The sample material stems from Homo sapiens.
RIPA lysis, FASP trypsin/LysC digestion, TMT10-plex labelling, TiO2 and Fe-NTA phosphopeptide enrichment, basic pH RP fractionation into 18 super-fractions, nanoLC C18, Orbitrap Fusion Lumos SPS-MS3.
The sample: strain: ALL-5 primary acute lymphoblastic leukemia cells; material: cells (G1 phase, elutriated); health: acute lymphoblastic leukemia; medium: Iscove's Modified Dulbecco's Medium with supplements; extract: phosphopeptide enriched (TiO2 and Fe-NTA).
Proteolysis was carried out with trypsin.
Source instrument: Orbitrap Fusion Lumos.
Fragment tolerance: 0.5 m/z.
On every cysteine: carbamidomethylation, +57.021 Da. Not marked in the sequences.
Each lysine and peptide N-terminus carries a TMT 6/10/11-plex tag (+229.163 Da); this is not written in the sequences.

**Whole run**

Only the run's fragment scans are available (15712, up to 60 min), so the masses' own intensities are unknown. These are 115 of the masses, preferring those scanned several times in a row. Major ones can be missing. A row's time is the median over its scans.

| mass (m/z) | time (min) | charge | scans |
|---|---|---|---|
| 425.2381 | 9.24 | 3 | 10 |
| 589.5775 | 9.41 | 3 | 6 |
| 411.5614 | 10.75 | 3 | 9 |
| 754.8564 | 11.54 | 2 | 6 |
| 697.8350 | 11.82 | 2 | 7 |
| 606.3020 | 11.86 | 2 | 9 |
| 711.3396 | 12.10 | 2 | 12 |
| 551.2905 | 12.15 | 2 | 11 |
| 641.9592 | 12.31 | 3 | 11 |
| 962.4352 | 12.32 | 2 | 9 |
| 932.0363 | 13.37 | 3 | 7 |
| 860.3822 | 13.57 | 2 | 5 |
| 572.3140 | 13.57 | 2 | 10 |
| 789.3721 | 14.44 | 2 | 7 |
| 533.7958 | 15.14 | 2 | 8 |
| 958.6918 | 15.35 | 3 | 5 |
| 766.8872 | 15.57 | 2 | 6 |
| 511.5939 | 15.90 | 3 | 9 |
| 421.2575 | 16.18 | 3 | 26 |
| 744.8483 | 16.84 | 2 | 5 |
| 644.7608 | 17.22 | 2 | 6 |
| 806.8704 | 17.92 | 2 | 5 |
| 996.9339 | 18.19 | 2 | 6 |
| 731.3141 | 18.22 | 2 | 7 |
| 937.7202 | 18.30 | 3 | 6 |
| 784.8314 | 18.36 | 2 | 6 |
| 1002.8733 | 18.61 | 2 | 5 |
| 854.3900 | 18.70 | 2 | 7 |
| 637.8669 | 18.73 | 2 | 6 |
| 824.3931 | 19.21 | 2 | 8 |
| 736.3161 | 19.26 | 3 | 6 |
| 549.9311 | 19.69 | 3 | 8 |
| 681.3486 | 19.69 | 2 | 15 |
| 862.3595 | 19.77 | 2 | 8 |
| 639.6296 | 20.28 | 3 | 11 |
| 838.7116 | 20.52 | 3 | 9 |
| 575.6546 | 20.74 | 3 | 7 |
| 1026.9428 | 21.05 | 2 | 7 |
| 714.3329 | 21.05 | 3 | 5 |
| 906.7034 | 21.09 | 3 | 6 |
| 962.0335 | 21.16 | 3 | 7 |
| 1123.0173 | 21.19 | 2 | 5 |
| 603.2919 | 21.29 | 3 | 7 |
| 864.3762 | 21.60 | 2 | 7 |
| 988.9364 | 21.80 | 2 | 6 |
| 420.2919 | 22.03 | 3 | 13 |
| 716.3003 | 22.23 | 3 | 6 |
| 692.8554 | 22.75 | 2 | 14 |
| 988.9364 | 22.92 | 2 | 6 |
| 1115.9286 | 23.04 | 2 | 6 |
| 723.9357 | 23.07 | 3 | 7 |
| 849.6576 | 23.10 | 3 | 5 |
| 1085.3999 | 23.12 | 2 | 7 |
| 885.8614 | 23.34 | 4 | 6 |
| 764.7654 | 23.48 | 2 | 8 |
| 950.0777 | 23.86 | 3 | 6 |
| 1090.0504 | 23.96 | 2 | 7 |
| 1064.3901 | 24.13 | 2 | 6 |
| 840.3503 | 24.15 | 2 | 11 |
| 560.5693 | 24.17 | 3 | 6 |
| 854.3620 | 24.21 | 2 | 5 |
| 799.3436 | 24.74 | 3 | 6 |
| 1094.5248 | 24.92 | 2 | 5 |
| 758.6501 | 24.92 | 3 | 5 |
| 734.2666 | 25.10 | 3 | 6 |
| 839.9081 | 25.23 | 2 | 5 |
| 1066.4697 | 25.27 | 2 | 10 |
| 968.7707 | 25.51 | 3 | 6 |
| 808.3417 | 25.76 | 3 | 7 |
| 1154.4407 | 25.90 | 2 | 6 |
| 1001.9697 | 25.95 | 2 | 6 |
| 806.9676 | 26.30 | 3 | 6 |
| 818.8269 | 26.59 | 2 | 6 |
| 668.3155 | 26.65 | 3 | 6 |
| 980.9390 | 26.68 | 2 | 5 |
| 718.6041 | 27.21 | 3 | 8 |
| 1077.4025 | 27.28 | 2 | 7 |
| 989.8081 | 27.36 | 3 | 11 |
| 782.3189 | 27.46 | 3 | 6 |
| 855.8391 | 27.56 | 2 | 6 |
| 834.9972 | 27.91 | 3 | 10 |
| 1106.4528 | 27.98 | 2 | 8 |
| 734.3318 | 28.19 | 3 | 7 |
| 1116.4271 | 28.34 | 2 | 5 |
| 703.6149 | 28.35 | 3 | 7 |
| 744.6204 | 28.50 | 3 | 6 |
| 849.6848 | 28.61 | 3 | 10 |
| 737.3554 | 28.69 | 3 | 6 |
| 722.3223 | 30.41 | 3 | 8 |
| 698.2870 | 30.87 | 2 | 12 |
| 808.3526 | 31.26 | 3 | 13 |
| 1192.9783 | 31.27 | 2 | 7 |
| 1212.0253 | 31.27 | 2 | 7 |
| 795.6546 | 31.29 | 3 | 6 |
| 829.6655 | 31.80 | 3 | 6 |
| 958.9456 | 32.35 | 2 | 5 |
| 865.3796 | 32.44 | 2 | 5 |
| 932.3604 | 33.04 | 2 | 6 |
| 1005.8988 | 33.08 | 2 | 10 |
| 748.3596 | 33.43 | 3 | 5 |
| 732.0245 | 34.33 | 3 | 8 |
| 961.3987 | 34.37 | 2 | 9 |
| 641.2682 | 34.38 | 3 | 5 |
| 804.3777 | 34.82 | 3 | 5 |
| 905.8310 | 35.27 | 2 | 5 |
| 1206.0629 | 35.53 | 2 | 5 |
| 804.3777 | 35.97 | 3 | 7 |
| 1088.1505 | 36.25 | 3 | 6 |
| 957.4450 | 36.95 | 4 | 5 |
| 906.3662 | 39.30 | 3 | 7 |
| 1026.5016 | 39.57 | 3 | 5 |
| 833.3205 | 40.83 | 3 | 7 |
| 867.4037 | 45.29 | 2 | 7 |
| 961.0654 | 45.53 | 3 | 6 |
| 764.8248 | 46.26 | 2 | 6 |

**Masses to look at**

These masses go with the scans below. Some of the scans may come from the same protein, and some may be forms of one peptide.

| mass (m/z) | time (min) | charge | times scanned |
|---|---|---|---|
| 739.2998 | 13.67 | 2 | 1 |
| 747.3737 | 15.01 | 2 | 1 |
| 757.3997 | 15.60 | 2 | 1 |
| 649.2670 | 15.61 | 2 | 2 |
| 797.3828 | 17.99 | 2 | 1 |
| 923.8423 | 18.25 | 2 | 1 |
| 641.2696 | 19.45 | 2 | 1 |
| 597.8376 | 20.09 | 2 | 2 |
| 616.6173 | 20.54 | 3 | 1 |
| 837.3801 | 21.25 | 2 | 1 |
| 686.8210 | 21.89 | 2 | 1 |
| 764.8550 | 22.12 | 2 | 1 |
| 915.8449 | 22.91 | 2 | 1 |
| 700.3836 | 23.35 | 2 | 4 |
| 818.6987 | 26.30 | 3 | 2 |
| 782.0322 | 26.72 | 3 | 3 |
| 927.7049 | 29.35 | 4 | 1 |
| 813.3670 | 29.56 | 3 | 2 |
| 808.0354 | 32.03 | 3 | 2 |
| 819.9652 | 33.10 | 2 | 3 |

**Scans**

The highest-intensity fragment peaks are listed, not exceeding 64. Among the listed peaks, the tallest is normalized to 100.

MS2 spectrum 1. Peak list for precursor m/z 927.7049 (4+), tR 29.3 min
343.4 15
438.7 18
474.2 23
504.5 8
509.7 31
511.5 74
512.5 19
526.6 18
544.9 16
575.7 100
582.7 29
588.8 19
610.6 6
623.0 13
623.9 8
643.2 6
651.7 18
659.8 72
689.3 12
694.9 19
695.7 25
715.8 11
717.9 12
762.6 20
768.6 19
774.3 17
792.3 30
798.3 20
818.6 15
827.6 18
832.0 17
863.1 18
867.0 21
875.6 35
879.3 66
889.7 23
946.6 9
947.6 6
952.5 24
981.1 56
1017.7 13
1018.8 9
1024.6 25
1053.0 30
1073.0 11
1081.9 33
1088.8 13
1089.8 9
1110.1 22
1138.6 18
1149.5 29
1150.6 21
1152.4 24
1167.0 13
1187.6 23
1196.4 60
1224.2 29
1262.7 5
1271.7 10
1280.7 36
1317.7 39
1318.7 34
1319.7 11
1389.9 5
Matched peaks: no assignments
Matches: not identified

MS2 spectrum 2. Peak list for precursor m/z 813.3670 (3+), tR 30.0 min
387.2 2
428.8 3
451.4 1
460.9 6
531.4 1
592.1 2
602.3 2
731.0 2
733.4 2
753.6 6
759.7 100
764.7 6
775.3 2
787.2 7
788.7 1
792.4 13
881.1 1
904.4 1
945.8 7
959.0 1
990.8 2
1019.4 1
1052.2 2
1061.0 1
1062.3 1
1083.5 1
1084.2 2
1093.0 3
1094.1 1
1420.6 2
Matched peaks: 592.1 -> y(9) 2+, 531.4 -> b(3) +MGL, 733.4 -> b(5) +AM, 759.7 -> b(14) 2+, 990.8 -> y(20)-H3PO4 2+
Matches:
1. MGLAMGGGGGAS(ph)FDRAIEM(ox)ER [probable, 95%]
Source protein: Heterogeneous nuclear ribonucleoprotein M (HNRNPM, P52272)

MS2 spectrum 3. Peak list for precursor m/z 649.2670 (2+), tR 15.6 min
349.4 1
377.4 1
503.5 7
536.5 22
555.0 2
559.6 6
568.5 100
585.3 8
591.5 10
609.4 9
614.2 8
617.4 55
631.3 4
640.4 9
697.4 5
Matched peaks: 697.4 -> y(6), 377.4 -> b(1) +F, 503.5 -> b(3)-H3PO4, 349.4 -> a(1)
Matches:
1. FGS(ph)GM(ox)NM(ox)GR [probable, 90%]
Source protein: Heterogeneous nuclear ribonucleoprotein M (HNRNPM, P52272)

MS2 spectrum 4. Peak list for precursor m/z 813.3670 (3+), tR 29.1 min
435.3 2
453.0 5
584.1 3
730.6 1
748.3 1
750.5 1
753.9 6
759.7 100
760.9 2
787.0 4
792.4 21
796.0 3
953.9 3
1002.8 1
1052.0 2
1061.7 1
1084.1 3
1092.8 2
Matched peaks: 435.3 -> y(3) +MER, 748.3 -> y(6) +AIE, 453.0 -> y(7) 2+ +R, 584.1 -> y(9) 2+ +FD, 759.7 -> y(13) 2+
Matches:
1. M(ox)GLAMGGGGGAS(ph)FDRAIEMER [favoured, 65%]
2. MGLAM(ox)GGGGGAS(ph)FDRAIEMER [outside chance, 25%]
The peaks do not settle the modification site.
Source protein: Heterogeneous nuclear ribonucleoprotein M (HNRNPM, P52272)

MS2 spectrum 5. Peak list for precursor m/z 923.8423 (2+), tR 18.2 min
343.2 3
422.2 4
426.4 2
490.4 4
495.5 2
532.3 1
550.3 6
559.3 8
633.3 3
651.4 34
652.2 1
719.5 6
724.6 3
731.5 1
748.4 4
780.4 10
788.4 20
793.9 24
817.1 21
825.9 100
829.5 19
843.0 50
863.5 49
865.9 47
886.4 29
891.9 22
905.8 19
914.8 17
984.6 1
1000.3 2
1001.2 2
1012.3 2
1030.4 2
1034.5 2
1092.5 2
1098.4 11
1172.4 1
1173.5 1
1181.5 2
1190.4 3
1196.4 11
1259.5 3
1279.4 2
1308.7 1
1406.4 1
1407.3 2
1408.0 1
Matched peaks: 422.2 -> y(3) +CSR, 550.3 -> y(4) +Q, 651.4 -> y(5) +T, 863.5 -> y(7) +PD, 1030.4 -> y(8) +S(ph), 1190.4 -> y(9) +C, 343.2 -> b(1) +I, 490.4 -> b(2) +M(ox), 817.1 -> b(4) +S(ph)C, 1196.4 -> b(7) +S(ph)PD, 633.3 -> y(5)-H2O, 748.4 -> y(6)-H2O, 1012.3 -> y(8)-H2O, 1092.5 -> y(9)-H3PO4, 1259.5 -> y(10)-H3PO4, 1406.4 -> y(11)-H3PO4, 559.3 -> b(3)-H3PO4, 719.5 -> b(4)-H3PO4, 886.4 -> b(5)-H3PO4, 1098.4 -> b(7)-H3PO4, 914.8 -> precursor-H2O 2+
Matches:
1. IM(ox)S(ph)CS(ph)PDTQCSR [secure, 99%]
Source protein: (E3-independent) E2 ubiquitin-conjugating enzyme (UBE2O, Q9C0C9)

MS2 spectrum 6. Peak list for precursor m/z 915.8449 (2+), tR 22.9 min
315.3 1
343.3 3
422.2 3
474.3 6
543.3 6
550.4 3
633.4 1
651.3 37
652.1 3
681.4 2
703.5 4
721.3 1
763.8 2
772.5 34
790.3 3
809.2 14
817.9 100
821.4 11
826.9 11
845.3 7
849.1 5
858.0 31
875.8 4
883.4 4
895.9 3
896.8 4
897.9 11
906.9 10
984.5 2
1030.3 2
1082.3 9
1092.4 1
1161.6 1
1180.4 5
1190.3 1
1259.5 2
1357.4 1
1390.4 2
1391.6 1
Against scan 5, the neutral mass is about 15.99 Da lighter. Recurring here: that scan's b(1), y(3), y(4), y(5) and y(8). Shifted by that mass: that scan's b(2) to 474.3, b(7) to 1180.4.
Matched peaks: 422.2 -> y(3) +CSR, 550.4 -> y(4) +Q, 651.3 -> y(5) +T, 1030.3 -> y(8) +S(ph)PD, 343.3 -> b(1) +I, 474.3 -> b(2) +M, 1180.4 -> b(7), 845.3 -> y(7)-H2O, 1092.4 -> y(9)-H3PO4, 1259.5 -> y(10)-H3PO4, 1390.4 -> y(11)-H3PO4, 543.3 -> b(3)-H3PO4, 703.5 -> b(4)-H3PO4, 1082.3 -> b(7)-H3PO4, 315.3 -> a(1), 906.9 -> precursor-H2O 2+, 652.1 -> y(5) M+1
Matches:
1. IMS(ph)CS(ph)PDTQCSR [secure, 98%]
Source protein: (E3-independent) E2 ubiquitin-conjugating enzyme (UBE2O, Q9C0C9)

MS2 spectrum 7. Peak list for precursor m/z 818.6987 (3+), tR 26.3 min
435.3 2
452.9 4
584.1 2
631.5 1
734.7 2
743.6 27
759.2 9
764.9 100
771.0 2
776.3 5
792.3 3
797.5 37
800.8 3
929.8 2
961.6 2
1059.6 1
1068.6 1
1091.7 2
Matched peaks: 452.9 -> y(7) 2+, 584.1 -> y(9) 2+ +FD, 776.3 -> b(14) 2+, 1091.7 -> b(20)-H3PO4 2+
Matches:
1. M(ox)GLAM(ox)GGGGGAS(ph)FDRAIEMER [favoured, 80%]
2. M(ox)GLAMGGGGGAS(ph)FDRAIEM(ox)ER [outside chance, 5%]
The peaks do not settle the modification site.
Source protein: Heterogeneous nuclear ribonucleoprotein M (HNRNPM, P52272)

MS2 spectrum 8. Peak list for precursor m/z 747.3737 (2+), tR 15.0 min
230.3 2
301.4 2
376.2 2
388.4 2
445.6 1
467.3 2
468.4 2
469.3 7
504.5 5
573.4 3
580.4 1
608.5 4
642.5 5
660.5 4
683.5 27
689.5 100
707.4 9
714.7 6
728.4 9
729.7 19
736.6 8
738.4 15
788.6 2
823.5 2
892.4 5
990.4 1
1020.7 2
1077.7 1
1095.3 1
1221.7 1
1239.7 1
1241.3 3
Matched peaks: 504.5 -> y(2) +QK, 301.4 -> b(1) +A, 388.4 -> b(2) +S, 608.5 -> b(4) +GY, 736.6 -> b(5) +Q, 823.5 -> b(6) +S, 660.5 -> y(4)-H3PO4, 788.6 -> y(5)-H3PO4, 1020.7 -> b(8)-H3PO4, 738.4 -> precursor-H2O 2+
Matches:
1. ASGYQSS(ph)QK [probable, 95%]
Source protein: Hepatoma-derived growth factor (HDGF, P51858)

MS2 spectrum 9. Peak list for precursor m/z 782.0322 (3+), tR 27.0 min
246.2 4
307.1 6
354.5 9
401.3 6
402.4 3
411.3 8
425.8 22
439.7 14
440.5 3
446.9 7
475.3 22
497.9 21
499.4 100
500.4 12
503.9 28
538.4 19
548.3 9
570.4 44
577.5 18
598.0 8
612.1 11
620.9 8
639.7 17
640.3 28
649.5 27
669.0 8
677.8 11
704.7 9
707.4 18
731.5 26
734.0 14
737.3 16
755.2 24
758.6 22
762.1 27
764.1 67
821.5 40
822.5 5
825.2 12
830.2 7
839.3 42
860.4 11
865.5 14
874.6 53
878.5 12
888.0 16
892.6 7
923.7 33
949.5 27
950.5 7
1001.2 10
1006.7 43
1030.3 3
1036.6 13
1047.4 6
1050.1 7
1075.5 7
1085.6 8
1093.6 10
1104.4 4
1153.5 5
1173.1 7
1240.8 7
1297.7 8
Matched peaks: 246.2 -> y(2) +AR, 499.4 -> y(5) +PGV, 570.4 -> y(6) +A, 707.4 -> y(7) +H, 354.5 -> y(7) 2+, 764.1 -> y(8) +G, 821.5 -> y(9) +G, 411.3 -> y(9) 2+, 892.6 -> y(10) +A, 446.9 -> y(10) 2+, 475.3 -> y(11) 2+ +G, 1006.7 -> y(12) +G, 503.9 -> y(12) 2+, 1153.5 -> y(13) +F, 577.5 -> y(13) 2+, 1297.7 -> y(15) +GS, 758.6 -> y(17) 2+ +FA, 401.3 -> b(2) +GN, 548.3 -> b(3) +F, 1047.4 -> b(8), 1104.4 -> b(9) +G, 888.0 -> b(17) 2+, 923.7 -> b(18) 2+ +A, 1050.1 -> b(21) 2+ +PGV, 1085.6 -> b(22) 2+ +A, 612.1 -> y(14)-H2O 2+, 640.3 -> y(15)-H2O 2+, 731.5 -> b(6)-H3PO4, 878.5 -> b(7)-H3PO4, 1030.3 -> b(8)-NH3, 1093.6 -> b(10)-H3PO4, 677.8 -> b(13)-H3PO4 2+, 839.3 -> b(17)-H3PO4 2+, 1036.6 -> b(22)-H3PO4 2+, 649.5 -> y(15) 2+ or b(12)-H3PO4 2+, 874.6 -> b(18)-H3PO4 2+ or y(10)-H2O, 949.5 -> y(11) or b(8)-H3PO4, 500.4 -> y(5) M+1, 822.5 -> y(9) M+1
Matches:
1. GNFGGS(ph)FAGSFGGAGGHAPGVAR [secure, 98%]
Source protein: Heterogeneous nuclear ribonucleoprotein M (HNRNPM, P52272)

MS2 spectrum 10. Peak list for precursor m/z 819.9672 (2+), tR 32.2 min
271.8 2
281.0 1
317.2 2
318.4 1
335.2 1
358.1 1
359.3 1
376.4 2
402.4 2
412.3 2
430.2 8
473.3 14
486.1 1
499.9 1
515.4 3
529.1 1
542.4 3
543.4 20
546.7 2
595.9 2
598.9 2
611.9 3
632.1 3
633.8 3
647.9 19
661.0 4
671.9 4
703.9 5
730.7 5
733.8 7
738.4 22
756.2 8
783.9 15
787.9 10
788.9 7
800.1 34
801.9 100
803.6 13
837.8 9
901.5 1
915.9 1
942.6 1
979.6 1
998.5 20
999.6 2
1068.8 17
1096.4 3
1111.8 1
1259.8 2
Matched peaks: 473.3 -> y(2) +PK, 1096.4 -> y(7), 317.2 -> b(1) +S, 430.2 -> b(2) +I, 543.4 -> b(3) +L, 803.6 -> b(5) +PY, 542.4 -> y(3)-H3PO4, 738.4 -> y(5)-H3PO4, 901.5 -> y(6)-H3PO4, 998.5 -> y(7)-H3PO4, 1111.8 -> y(8)-H3PO4, 1068.8 -> b(8)-H3PO4, 402.4 -> a(2), 515.4 -> a(3)
Matches:
1. SILPYPVS(ph)PK [secure, 99%]
Source protein: MAX gene-associated protein (MGA, Q8IWI9)

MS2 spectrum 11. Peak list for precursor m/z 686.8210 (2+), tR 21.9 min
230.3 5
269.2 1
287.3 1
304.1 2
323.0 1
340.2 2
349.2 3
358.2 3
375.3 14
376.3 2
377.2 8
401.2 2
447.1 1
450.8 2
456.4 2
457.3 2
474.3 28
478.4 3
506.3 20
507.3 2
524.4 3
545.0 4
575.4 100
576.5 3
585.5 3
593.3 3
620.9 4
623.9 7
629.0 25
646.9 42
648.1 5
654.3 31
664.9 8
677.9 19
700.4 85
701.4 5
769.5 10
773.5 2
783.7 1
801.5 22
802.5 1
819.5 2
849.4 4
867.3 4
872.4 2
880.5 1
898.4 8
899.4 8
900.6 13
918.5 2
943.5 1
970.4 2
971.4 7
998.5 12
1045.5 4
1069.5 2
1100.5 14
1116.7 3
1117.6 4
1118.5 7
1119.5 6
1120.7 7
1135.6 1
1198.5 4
Matched peaks: 304.1 -> y(2) +ER, 375.3 -> y(3) +A, 474.3 -> y(4) +V, 700.4 -> y(6) +PE, 867.3 -> y(7) +S(ph), 377.2 -> b(1) +F, 506.3 -> b(2) +E, 899.4 -> b(5) +S(ph)PE, 998.5 -> b(6) +V, 1069.5 -> b(7) +A, 1198.5 -> b(8) +E, 358.2 -> y(3)-NH3, 769.5 -> y(7)-H3PO4, 849.4 -> y(7)-H2O, 898.4 -> y(8)-H3PO4, 575.4 -> b(3)-H3PO4, 801.5 -> b(5)-H3PO4, 900.6 -> b(6)-H3PO4, 971.4 -> b(7)-H3PO4, 1100.5 -> b(8)-H3PO4, 349.2 -> a(1), 478.4 -> a(2), 677.9 -> precursor-H2O 2+, 376.3 -> y(3) M+1, 507.3 -> b(2) M+1, 576.5 -> b(3)-H3PO4 M+1, 701.4 -> y(6) M+1, 802.5 -> b(5)-H3PO4 M+1
Matches:
1. FES(ph)PEVAER [secure, 99%]
Source protein: Heterogeneous nuclear ribonucleoprotein M (HNRNPM, P52272)

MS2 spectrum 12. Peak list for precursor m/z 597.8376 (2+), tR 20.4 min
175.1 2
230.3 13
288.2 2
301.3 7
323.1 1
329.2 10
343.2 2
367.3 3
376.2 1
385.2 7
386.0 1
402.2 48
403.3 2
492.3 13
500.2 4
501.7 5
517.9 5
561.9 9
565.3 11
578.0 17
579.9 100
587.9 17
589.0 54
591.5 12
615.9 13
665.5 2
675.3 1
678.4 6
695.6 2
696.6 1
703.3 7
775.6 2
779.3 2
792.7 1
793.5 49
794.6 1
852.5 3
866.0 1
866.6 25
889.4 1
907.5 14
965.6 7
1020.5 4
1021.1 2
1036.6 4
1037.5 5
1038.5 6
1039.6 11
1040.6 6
Matched peaks: 175.1 -> y(1) +R, 288.2 -> y(2) +I, 402.2 -> y(3) +N, 703.3 -> y(6) +VSD, 866.6 -> y(7) +Y, 329.2 -> b(1) +V, 492.3 -> b(2) +Y, 591.5 -> b(3) +V, 678.4 -> b(4) +S, 793.5 -> b(5) +D, 907.5 -> b(6) +N, 1020.5 -> b(7) +I, 385.2 -> y(3)-NH3, 500.2 -> y(4)-NH3, 343.2 -> y(6)-H2O 2+, 301.3 -> a(1), 589.0 -> precursor-H2O 2+, 386.0 -> y(3)-NH3 M+1, 403.3 -> y(3) M+1, 794.6 -> b(5) M+1
Matches:
1. VYVSDNIR [secure, 99%]
Source protein: Nuclear pore membrane glycoprotein 210 (NUP210, Q8TEM1)

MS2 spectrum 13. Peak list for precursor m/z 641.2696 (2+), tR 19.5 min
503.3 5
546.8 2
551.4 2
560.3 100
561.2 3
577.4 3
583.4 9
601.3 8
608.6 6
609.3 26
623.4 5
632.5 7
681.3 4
Matched peaks: 681.3 -> y(6), 601.3 -> b(3) +FGS(ph), 503.3 -> b(3)-H3PO4, 583.4 -> b(3)-H2O, 560.3 -> b(4)-H3PO4, 632.5 -> precursor-H2O 2+, 561.2 -> b(4)-H3PO4 M+1
Matches:
1. FGS(ph)GMNM(ox)GR [uncertain, 50%]
2. FGS(ph)GM(ox)NMGR [outside chance, 35%]
The peaks do not settle the modification site.
Source protein: Heterogeneous nuclear ribonucleoprotein M (HNRNPM, P52272)

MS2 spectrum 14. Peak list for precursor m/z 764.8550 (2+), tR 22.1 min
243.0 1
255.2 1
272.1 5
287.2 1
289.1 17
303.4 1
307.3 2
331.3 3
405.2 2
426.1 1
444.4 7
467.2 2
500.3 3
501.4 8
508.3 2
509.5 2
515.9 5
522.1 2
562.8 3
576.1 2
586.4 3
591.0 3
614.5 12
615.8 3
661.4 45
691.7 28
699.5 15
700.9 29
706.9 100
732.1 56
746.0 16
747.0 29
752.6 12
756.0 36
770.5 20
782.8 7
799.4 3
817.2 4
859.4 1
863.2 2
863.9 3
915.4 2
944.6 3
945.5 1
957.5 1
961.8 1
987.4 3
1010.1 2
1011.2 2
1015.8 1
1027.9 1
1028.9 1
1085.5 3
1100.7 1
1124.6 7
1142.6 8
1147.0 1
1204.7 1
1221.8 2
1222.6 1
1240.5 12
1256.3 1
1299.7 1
Matched peaks: 289.1 -> y(2) +NR, 661.4 -> y(5) +PCD, 1085.5 -> y(9), 331.3 -> b(1) +T, 444.4 -> b(2) +L, 501.4 -> b(3) +G, 614.5 -> b(4) +L, 1240.5 -> b(9), 272.1 -> y(2)-NH3, 987.4 -> y(9)-H3PO4, 770.5 -> b(6)-H3PO4, 1142.6 -> b(9)-H3PO4, 586.4 -> a(4), 756.0 -> precursor-H2O 2+
Matches:
1. TLGLSS(ph)PCDNR [favoured, 80%]
2. TLGLS(ph)SPCDNR [outside chance, 20%]
The peaks do not settle the modification site.
Source protein: Dual specificity protein phosphatase 6 (DUSP6, Q16828)

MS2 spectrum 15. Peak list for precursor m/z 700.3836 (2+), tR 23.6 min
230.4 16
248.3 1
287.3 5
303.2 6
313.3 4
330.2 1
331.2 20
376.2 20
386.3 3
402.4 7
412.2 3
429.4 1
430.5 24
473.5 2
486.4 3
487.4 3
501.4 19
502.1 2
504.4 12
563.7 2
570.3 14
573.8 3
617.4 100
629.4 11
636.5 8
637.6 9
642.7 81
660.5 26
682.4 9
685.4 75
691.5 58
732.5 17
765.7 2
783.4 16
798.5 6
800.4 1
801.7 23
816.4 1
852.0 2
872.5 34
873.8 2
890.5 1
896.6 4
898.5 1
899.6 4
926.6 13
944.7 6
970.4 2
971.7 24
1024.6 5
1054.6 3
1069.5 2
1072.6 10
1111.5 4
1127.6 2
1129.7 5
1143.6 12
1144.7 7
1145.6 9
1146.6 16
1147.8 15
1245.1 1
Matched peaks: 376.2 -> y(1) +K, 504.4 -> y(2) +Q, 617.4 -> y(3) +L, 732.5 -> y(4) +D, 899.6 -> y(5) +S(ph), 970.4 -> y(6) +A, 1069.5 -> y(7) +V, 331.2 -> b(1) +T, 430.5 -> b(2) +V, 501.4 -> b(3) +A, 783.4 -> b(5) +S(ph)D, 896.6 -> b(6) +L, 1024.6 -> b(7) +Q, 872.5 -> y(6)-H3PO4, 971.7 -> y(7)-H3PO4, 412.2 -> b(2)-H2O, 570.3 -> b(4)-H3PO4, 685.4 -> b(5)-H3PO4, 798.5 -> b(6)-H3PO4, 926.6 -> b(7)-H3PO4, 303.2 -> a(1), 402.4 -> a(2), 691.5 -> precursor-H2O 2+
Matches:
1. TVAS(ph)DLQK [secure, 99%]
Source protein: SH3 domain-binding protein 5-like (SH3BP5L, Q7L8J4)

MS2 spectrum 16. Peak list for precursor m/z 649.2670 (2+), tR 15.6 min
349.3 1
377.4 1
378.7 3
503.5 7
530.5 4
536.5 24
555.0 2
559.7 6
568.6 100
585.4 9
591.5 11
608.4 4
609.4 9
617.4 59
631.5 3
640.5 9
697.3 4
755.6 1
Matched peaks: 697.3 -> y(6), 377.4 -> b(1) +F, 503.5 -> b(3)-H3PO4, 349.3 -> a(1)
Matches:
1. FGS(ph)GM(ox)NM(ox)GR [probable, 90%]
Source protein: Heterogeneous nuclear ribonucleoprotein M (HNRNPM, P52272)

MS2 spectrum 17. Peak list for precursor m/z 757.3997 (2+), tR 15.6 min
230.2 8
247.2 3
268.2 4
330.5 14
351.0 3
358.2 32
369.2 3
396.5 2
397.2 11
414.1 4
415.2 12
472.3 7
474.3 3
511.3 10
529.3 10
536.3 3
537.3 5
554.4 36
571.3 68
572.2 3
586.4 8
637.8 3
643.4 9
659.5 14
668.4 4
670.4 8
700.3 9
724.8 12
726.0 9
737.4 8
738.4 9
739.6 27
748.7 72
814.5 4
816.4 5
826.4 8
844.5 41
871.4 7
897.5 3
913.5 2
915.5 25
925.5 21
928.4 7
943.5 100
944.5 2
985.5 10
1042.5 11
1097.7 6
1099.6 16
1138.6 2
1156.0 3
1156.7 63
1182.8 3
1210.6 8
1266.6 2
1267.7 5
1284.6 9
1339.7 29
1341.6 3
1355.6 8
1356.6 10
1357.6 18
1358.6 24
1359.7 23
Matched peaks: 474.3 -> y(4), 571.3 -> y(5) +P, 670.4 -> y(6) +V, 814.5 -> y(8) +GS, 871.4 -> y(9) +G, 928.4 -> y(10) +G, 985.5 -> y(11) +G, 1042.5 -> y(12) +G, 1099.6 -> y(13) +G, 1156.7 -> y(14) +G, 358.2 -> b(1) +Q, 415.2 -> b(2) +G, 472.3 -> b(3) +G, 529.3 -> b(4) +G, 586.4 -> b(5) +G, 643.4 -> b(6) +G, 700.3 -> b(7) +G, 844.5 -> b(9) +GS, 943.5 -> b(10) +V, 1210.6 -> b(13) +PGI, 1339.7 -> b(14) +E, 554.4 -> y(5)-NH3, 1138.6 -> y(14)-H2O, 397.2 -> b(2)-H2O, 511.3 -> b(4)-H2O, 826.4 -> b(9)-H2O, 925.5 -> b(10)-H2O, 816.4 -> a(9), 915.5 -> a(10), 748.7 -> precursor-H2O 2+, 572.2 -> y(5) M+1, 944.5 -> b(10) M+1
Matches:
1. QGGGGGGGSVPGIER [secure, 99%]
Source protein: Heterogeneous nuclear ribonucleoprotein M (HNRNPM, P52272)

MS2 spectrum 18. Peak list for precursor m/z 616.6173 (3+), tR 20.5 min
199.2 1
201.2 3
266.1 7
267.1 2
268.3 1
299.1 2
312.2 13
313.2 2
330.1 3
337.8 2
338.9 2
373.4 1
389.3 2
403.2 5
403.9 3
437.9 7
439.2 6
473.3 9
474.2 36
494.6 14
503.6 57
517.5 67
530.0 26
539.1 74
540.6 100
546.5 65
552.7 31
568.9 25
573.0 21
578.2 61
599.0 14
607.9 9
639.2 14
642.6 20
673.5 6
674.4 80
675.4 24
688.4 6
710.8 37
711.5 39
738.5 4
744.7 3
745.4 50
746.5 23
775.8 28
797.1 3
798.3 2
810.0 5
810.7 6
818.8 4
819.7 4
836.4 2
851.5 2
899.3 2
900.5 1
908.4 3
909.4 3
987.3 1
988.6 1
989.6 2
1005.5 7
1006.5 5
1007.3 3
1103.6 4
Matched peaks: 299.1 -> y(2) +S(ph)L, 836.4 -> y(6), 503.6 -> y(8) 2+ +GI, 1103.6 -> y(9) +P, 552.7 -> y(9) 2+, 474.2 -> b(2) +ED, 674.4 -> b(4) +AE, 899.3 -> b(7) +APG, 642.6 -> b(10) 2+ +IRD, 710.8 -> b(11) 2+ +H, 775.8 -> b(12) 2+ +E, 573.0 -> b(13) 3+ +S(ph), 201.2 -> y(2)-H3PO4, 330.1 -> y(3)-H3PO4, 738.5 -> y(6)-H3PO4, 851.5 -> y(7)-H3PO4, 908.4 -> y(8)-H3PO4, 1005.5 -> y(9)-H3PO4, 539.1 -> y(10)-H3PO4 2+, 639.2 -> y(12)-H3PO4 2+, 810.0 -> b(13)-H3PO4 2+, 540.6 -> b(13)-H3PO4 3+, 517.5 -> b(12) 3+ or a(3), 745.4 -> b(5) or y(13) 2+, 675.4 -> b(4) M+1
Matches:
1. EDAEAPGIRDHES(ph)L [secure, 99%]
Source protein: Hepatoma-derived growth factor (HDGF, P51858)

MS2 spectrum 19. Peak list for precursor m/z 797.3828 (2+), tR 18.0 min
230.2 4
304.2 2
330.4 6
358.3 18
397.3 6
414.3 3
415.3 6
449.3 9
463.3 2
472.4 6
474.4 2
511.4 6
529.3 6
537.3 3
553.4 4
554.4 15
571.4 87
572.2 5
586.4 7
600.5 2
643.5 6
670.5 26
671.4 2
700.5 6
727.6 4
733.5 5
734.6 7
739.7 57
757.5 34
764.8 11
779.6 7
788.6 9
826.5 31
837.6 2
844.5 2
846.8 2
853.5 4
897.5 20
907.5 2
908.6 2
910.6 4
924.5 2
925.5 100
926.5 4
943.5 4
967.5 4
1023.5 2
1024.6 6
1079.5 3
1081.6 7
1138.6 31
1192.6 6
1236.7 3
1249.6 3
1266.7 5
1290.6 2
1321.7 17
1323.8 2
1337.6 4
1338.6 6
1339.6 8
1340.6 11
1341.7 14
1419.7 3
Against scan 17, the neutral mass is about 79.97 Da heavier. Shared peaks include that scan's b(3), b(4), b(5), b(6), b(7), y(4), y(5) and y(6). Moved by the same mass: that scan's b(9) to 924.5, b(10) to 1023.5, b(13) to 1290.6, b(14) to 1419.7, y(14) to 1236.7.
Matched peaks: 304.2 -> y(2) +ER, 474.4 -> y(4) +GI, 571.4 -> y(5) +P, 670.5 -> y(6) +V, 1236.7 -> y(14), 358.3 -> b(1) +Q, 415.3 -> b(2) +G, 472.4 -> b(3) +G, 529.3 -> b(4) +G, 586.4 -> b(5) +G, 643.5 -> b(6) +G, 700.5 -> b(7) +G, 757.5 -> b(8) +G, 924.5 -> b(9) +S(ph), 1023.5 -> b(10) +V, 1290.6 -> b(13) +PGI, 1419.7 -> b(14) +E, 553.4 -> y(5)-H2O, 554.4 -> y(5)-NH3, 739.7 -> y(7)-H3PO4, 853.5 -> y(9)-H3PO4, 910.6 -> y(10)-H3PO4, 967.5 -> y(11)-H3PO4, 1024.6 -> y(12)-H3PO4, 1081.6 -> y(13)-H3PO4, 1138.6 -> y(14)-H3PO4, 397.3 -> b(2)-H2O, 511.4 -> b(4)-H2O, 826.5 -> b(9)-H3PO4, 925.5 -> b(10)-H3PO4, 1079.5 -> b(12)-H3PO4, 1192.6 -> b(13)-H3PO4, 1321.7 -> b(14)-H3PO4, 330.4 -> a(1), 788.6 -> precursor-H2O 2+, 572.2 -> y(5) M+1, 671.4 -> y(6) M+1, 926.5 -> b(10)-H3PO4 M+1
Matches:
1. QGGGGGGGS(ph)VPGIER [secure, 99%]
Source protein: Heterogeneous nuclear ribonucleoprotein M (HNRNPM, P52272)

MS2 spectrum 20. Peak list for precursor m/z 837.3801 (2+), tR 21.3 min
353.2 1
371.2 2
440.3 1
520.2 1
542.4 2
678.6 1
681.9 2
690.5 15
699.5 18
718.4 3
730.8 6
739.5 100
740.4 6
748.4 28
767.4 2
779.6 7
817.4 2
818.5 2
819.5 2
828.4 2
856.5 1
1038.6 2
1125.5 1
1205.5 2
Matched peaks: 1205.5 -> b(10)-H3PO4
Matches:
1. DMGS(ph)RDSASSVPR [outside chance, 35%]
2. DMGSRDSASS(ph)VPR [outside chance, 20%]
The peaks do not settle the modification site.
Source protein: tRNA (carboxymethyluridine(34)-5-O)-methyltransferase ALKBH8 (ALKBH8, Q96BT7), if the peptide is right

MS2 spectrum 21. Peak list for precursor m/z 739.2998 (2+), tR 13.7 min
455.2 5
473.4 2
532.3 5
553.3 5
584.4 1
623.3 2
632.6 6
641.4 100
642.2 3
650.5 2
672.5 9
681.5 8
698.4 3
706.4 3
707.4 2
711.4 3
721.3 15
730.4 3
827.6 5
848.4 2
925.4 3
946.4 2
Matched peaks: 553.3 -> y(5), 946.4 -> y(8) +PS(ph)E, 532.3 -> b(3) +NST, 925.4 -> b(6) +PS(ph)E, 455.2 -> y(5)-H3PO4, 584.4 -> y(6)-H3PO4, 848.4 -> y(8)-H3PO4, 698.4 -> b(5)-H3PO4, 827.6 -> b(6)-H3PO4, 730.4 -> precursor-H2O 2+
Matches:
1. NSTPS(ph)EPGS(ph)GR [probable, 90%]
Source protein: Hepatoma-derived growth factor (HDGF, P51858)

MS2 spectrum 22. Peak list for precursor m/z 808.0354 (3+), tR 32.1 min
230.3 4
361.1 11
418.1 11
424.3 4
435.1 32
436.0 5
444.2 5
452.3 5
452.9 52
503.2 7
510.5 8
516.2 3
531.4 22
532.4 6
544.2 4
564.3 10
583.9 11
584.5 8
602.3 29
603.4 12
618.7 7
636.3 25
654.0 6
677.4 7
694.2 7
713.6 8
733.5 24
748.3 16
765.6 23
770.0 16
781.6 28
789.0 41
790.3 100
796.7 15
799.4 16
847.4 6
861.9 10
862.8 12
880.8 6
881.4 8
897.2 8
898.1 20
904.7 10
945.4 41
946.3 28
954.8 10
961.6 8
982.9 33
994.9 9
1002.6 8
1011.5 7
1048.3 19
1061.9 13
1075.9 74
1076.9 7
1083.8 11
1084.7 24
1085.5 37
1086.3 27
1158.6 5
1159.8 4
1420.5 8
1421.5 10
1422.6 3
Relative to scan 2, this peptide measures about 15.99 Da lighter. The peaks in common include that scan's b(3) and b(5). Moved by the same mass, divided by the ion's charge: scan 2's y(9) 2+ to 583.9.
Matched peaks: 435.1 -> y(3) +MER, 564.3 -> y(4) +E, 677.4 -> y(5) +I, 748.3 -> y(6) +A, 510.5 -> y(8) 2+ +DR, 583.9 -> y(9) 2+ +F, 361.1 -> b(1) +M, 531.4 -> b(3) +GL, 602.3 -> b(4) +A, 733.5 -> b(5) +M, 790.3 -> b(6) +G, 847.4 -> b(7) +G, 961.6 -> b(9) +GG, 994.9 -> b(18) 2+, 861.9 -> y(17)-H3PO4 2+, 982.9 -> y(20)-H3PO4 2+, 1158.6 -> b(12)-H3PO4, 881.4 -> b(17)-H3PO4 2+, 945.4 -> b(18)-H3PO4 2+, 1075.9 -> b(20)-H3PO4 2+, 503.2 -> a(3), 418.1 -> b(2) or y(3)-NH3, 452.9 -> y(7) 2+ or b(8) 2+, 1420.5 -> b(14)-H3PO4 or y(13)-H3PO4, 436.0 -> y(3) M+1, 532.4 -> b(3) M+1, 603.4 -> b(4) M+1, 1159.8 -> b(12)-H3PO4 M+1
Matches:
1. MGLAMGGGGGAS(ph)FDRAIEMER [secure, 99%]
Source protein: Heterogeneous nuclear ribonucleoprotein M (HNRNPM, P52272)

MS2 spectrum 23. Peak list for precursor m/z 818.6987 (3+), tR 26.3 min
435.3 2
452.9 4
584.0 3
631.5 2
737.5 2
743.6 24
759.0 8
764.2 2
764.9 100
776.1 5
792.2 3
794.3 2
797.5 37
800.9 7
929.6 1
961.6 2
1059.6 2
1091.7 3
Matched peaks: 435.3 -> y(3) +MER, 452.9 -> y(7) 2+, 584.0 -> y(9) 2+ +FD, 776.1 -> b(14) 2+, 961.6 -> b(18)-H3PO4 2+, 1091.7 -> b(20)-H3PO4 2+
Matches:
1. M(ox)GLAM(ox)GGGGGAS(ph)FDRAIEMER [favoured, 70%]
2. M(ox)GLAMGGGGGAS(ph)FDRAIEM(ox)ER [outside chance, 15%]
3. MGLAM(ox)GGGGGAS(ph)FDRAIEM(ox)ER [outside chance, 5%]
The peaks do not settle the modification site.
Source protein: Heterogeneous nuclear ribonucleoprotein M (HNRNPM, P52272)

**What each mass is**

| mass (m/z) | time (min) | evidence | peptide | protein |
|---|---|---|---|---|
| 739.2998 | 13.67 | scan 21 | NSTPS(ph)EPGS(ph)GR | HDGF |
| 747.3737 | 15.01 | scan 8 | ASGYQSS(ph)QK | HDGF |
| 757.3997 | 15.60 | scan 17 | QGGGGGGGSVPGIER | HNRNPM |
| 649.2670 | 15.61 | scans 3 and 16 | FGS(ph)GM(ox)NM(ox)GR | HNRNPM |
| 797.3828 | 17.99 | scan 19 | QGGGGGGGS(ph)VPGIER | HNRNPM |
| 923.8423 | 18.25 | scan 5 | IM(ox)S(ph)CS(ph)PDTQCSR | UBE2O |
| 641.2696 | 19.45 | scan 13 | FGS(ph)GMNM(ox)GR (site uncertain) | HNRNPM |
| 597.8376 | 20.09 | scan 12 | VYVSDNIR | NUP210 |
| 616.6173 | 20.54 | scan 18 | EDAEAPGIRDHES(ph)L | HDGF |
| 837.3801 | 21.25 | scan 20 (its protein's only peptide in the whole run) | DMGS(ph)RDSASSVPR (only a guess) | ALKBH8, if the peptide is right (rests on one peptide) |
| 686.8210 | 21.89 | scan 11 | FES(ph)PEVAER | HNRNPM |
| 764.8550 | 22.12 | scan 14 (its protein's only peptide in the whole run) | TLGLSS(ph)PCDNR (site uncertain) | DUSP6 (rests on one peptide) |
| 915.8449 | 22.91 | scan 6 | IMS(ph)CS(ph)PDTQCSR | UBE2O |
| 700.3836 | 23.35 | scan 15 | TVAS(ph)DLQK | SH3BP5L |
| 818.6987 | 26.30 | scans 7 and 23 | M(ox)GLAM(ox)GGGGGAS(ph)FDRAIEMER (site uncertain) | HNRNPM |
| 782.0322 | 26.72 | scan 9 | GNFGGS(ph)FAGSFGGAGGHAPGVAR | HNRNPM |
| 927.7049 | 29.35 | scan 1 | unlabelled | - |
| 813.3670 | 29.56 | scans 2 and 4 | MGLAMGGGGGAS(ph)FDRAIEM(ox)ER | HNRNPM |
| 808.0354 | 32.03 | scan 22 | MGLAMGGGGGAS(ph)FDRAIEMER | HNRNPM |
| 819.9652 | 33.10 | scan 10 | SILPYPVS(ph)PK | MGA |

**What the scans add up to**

- Scans 2, 3, 4, 7, 9, 11, 13, 16, 17, 19, 22 and 23: 5 peptides of Heterogeneous nuclear ribonucleoprotein M (HNRNPM, P52272). These scans cover residues 363-371, 389-403, 607-650 and 699-707 of its 730 residues.
- Scans 8, 18 and 21: 3 peptides of Hepatoma-derived growth factor (HDGF, P51858). These scans cover residues 97-105, 198-208 and 227-240 of its 240 residues.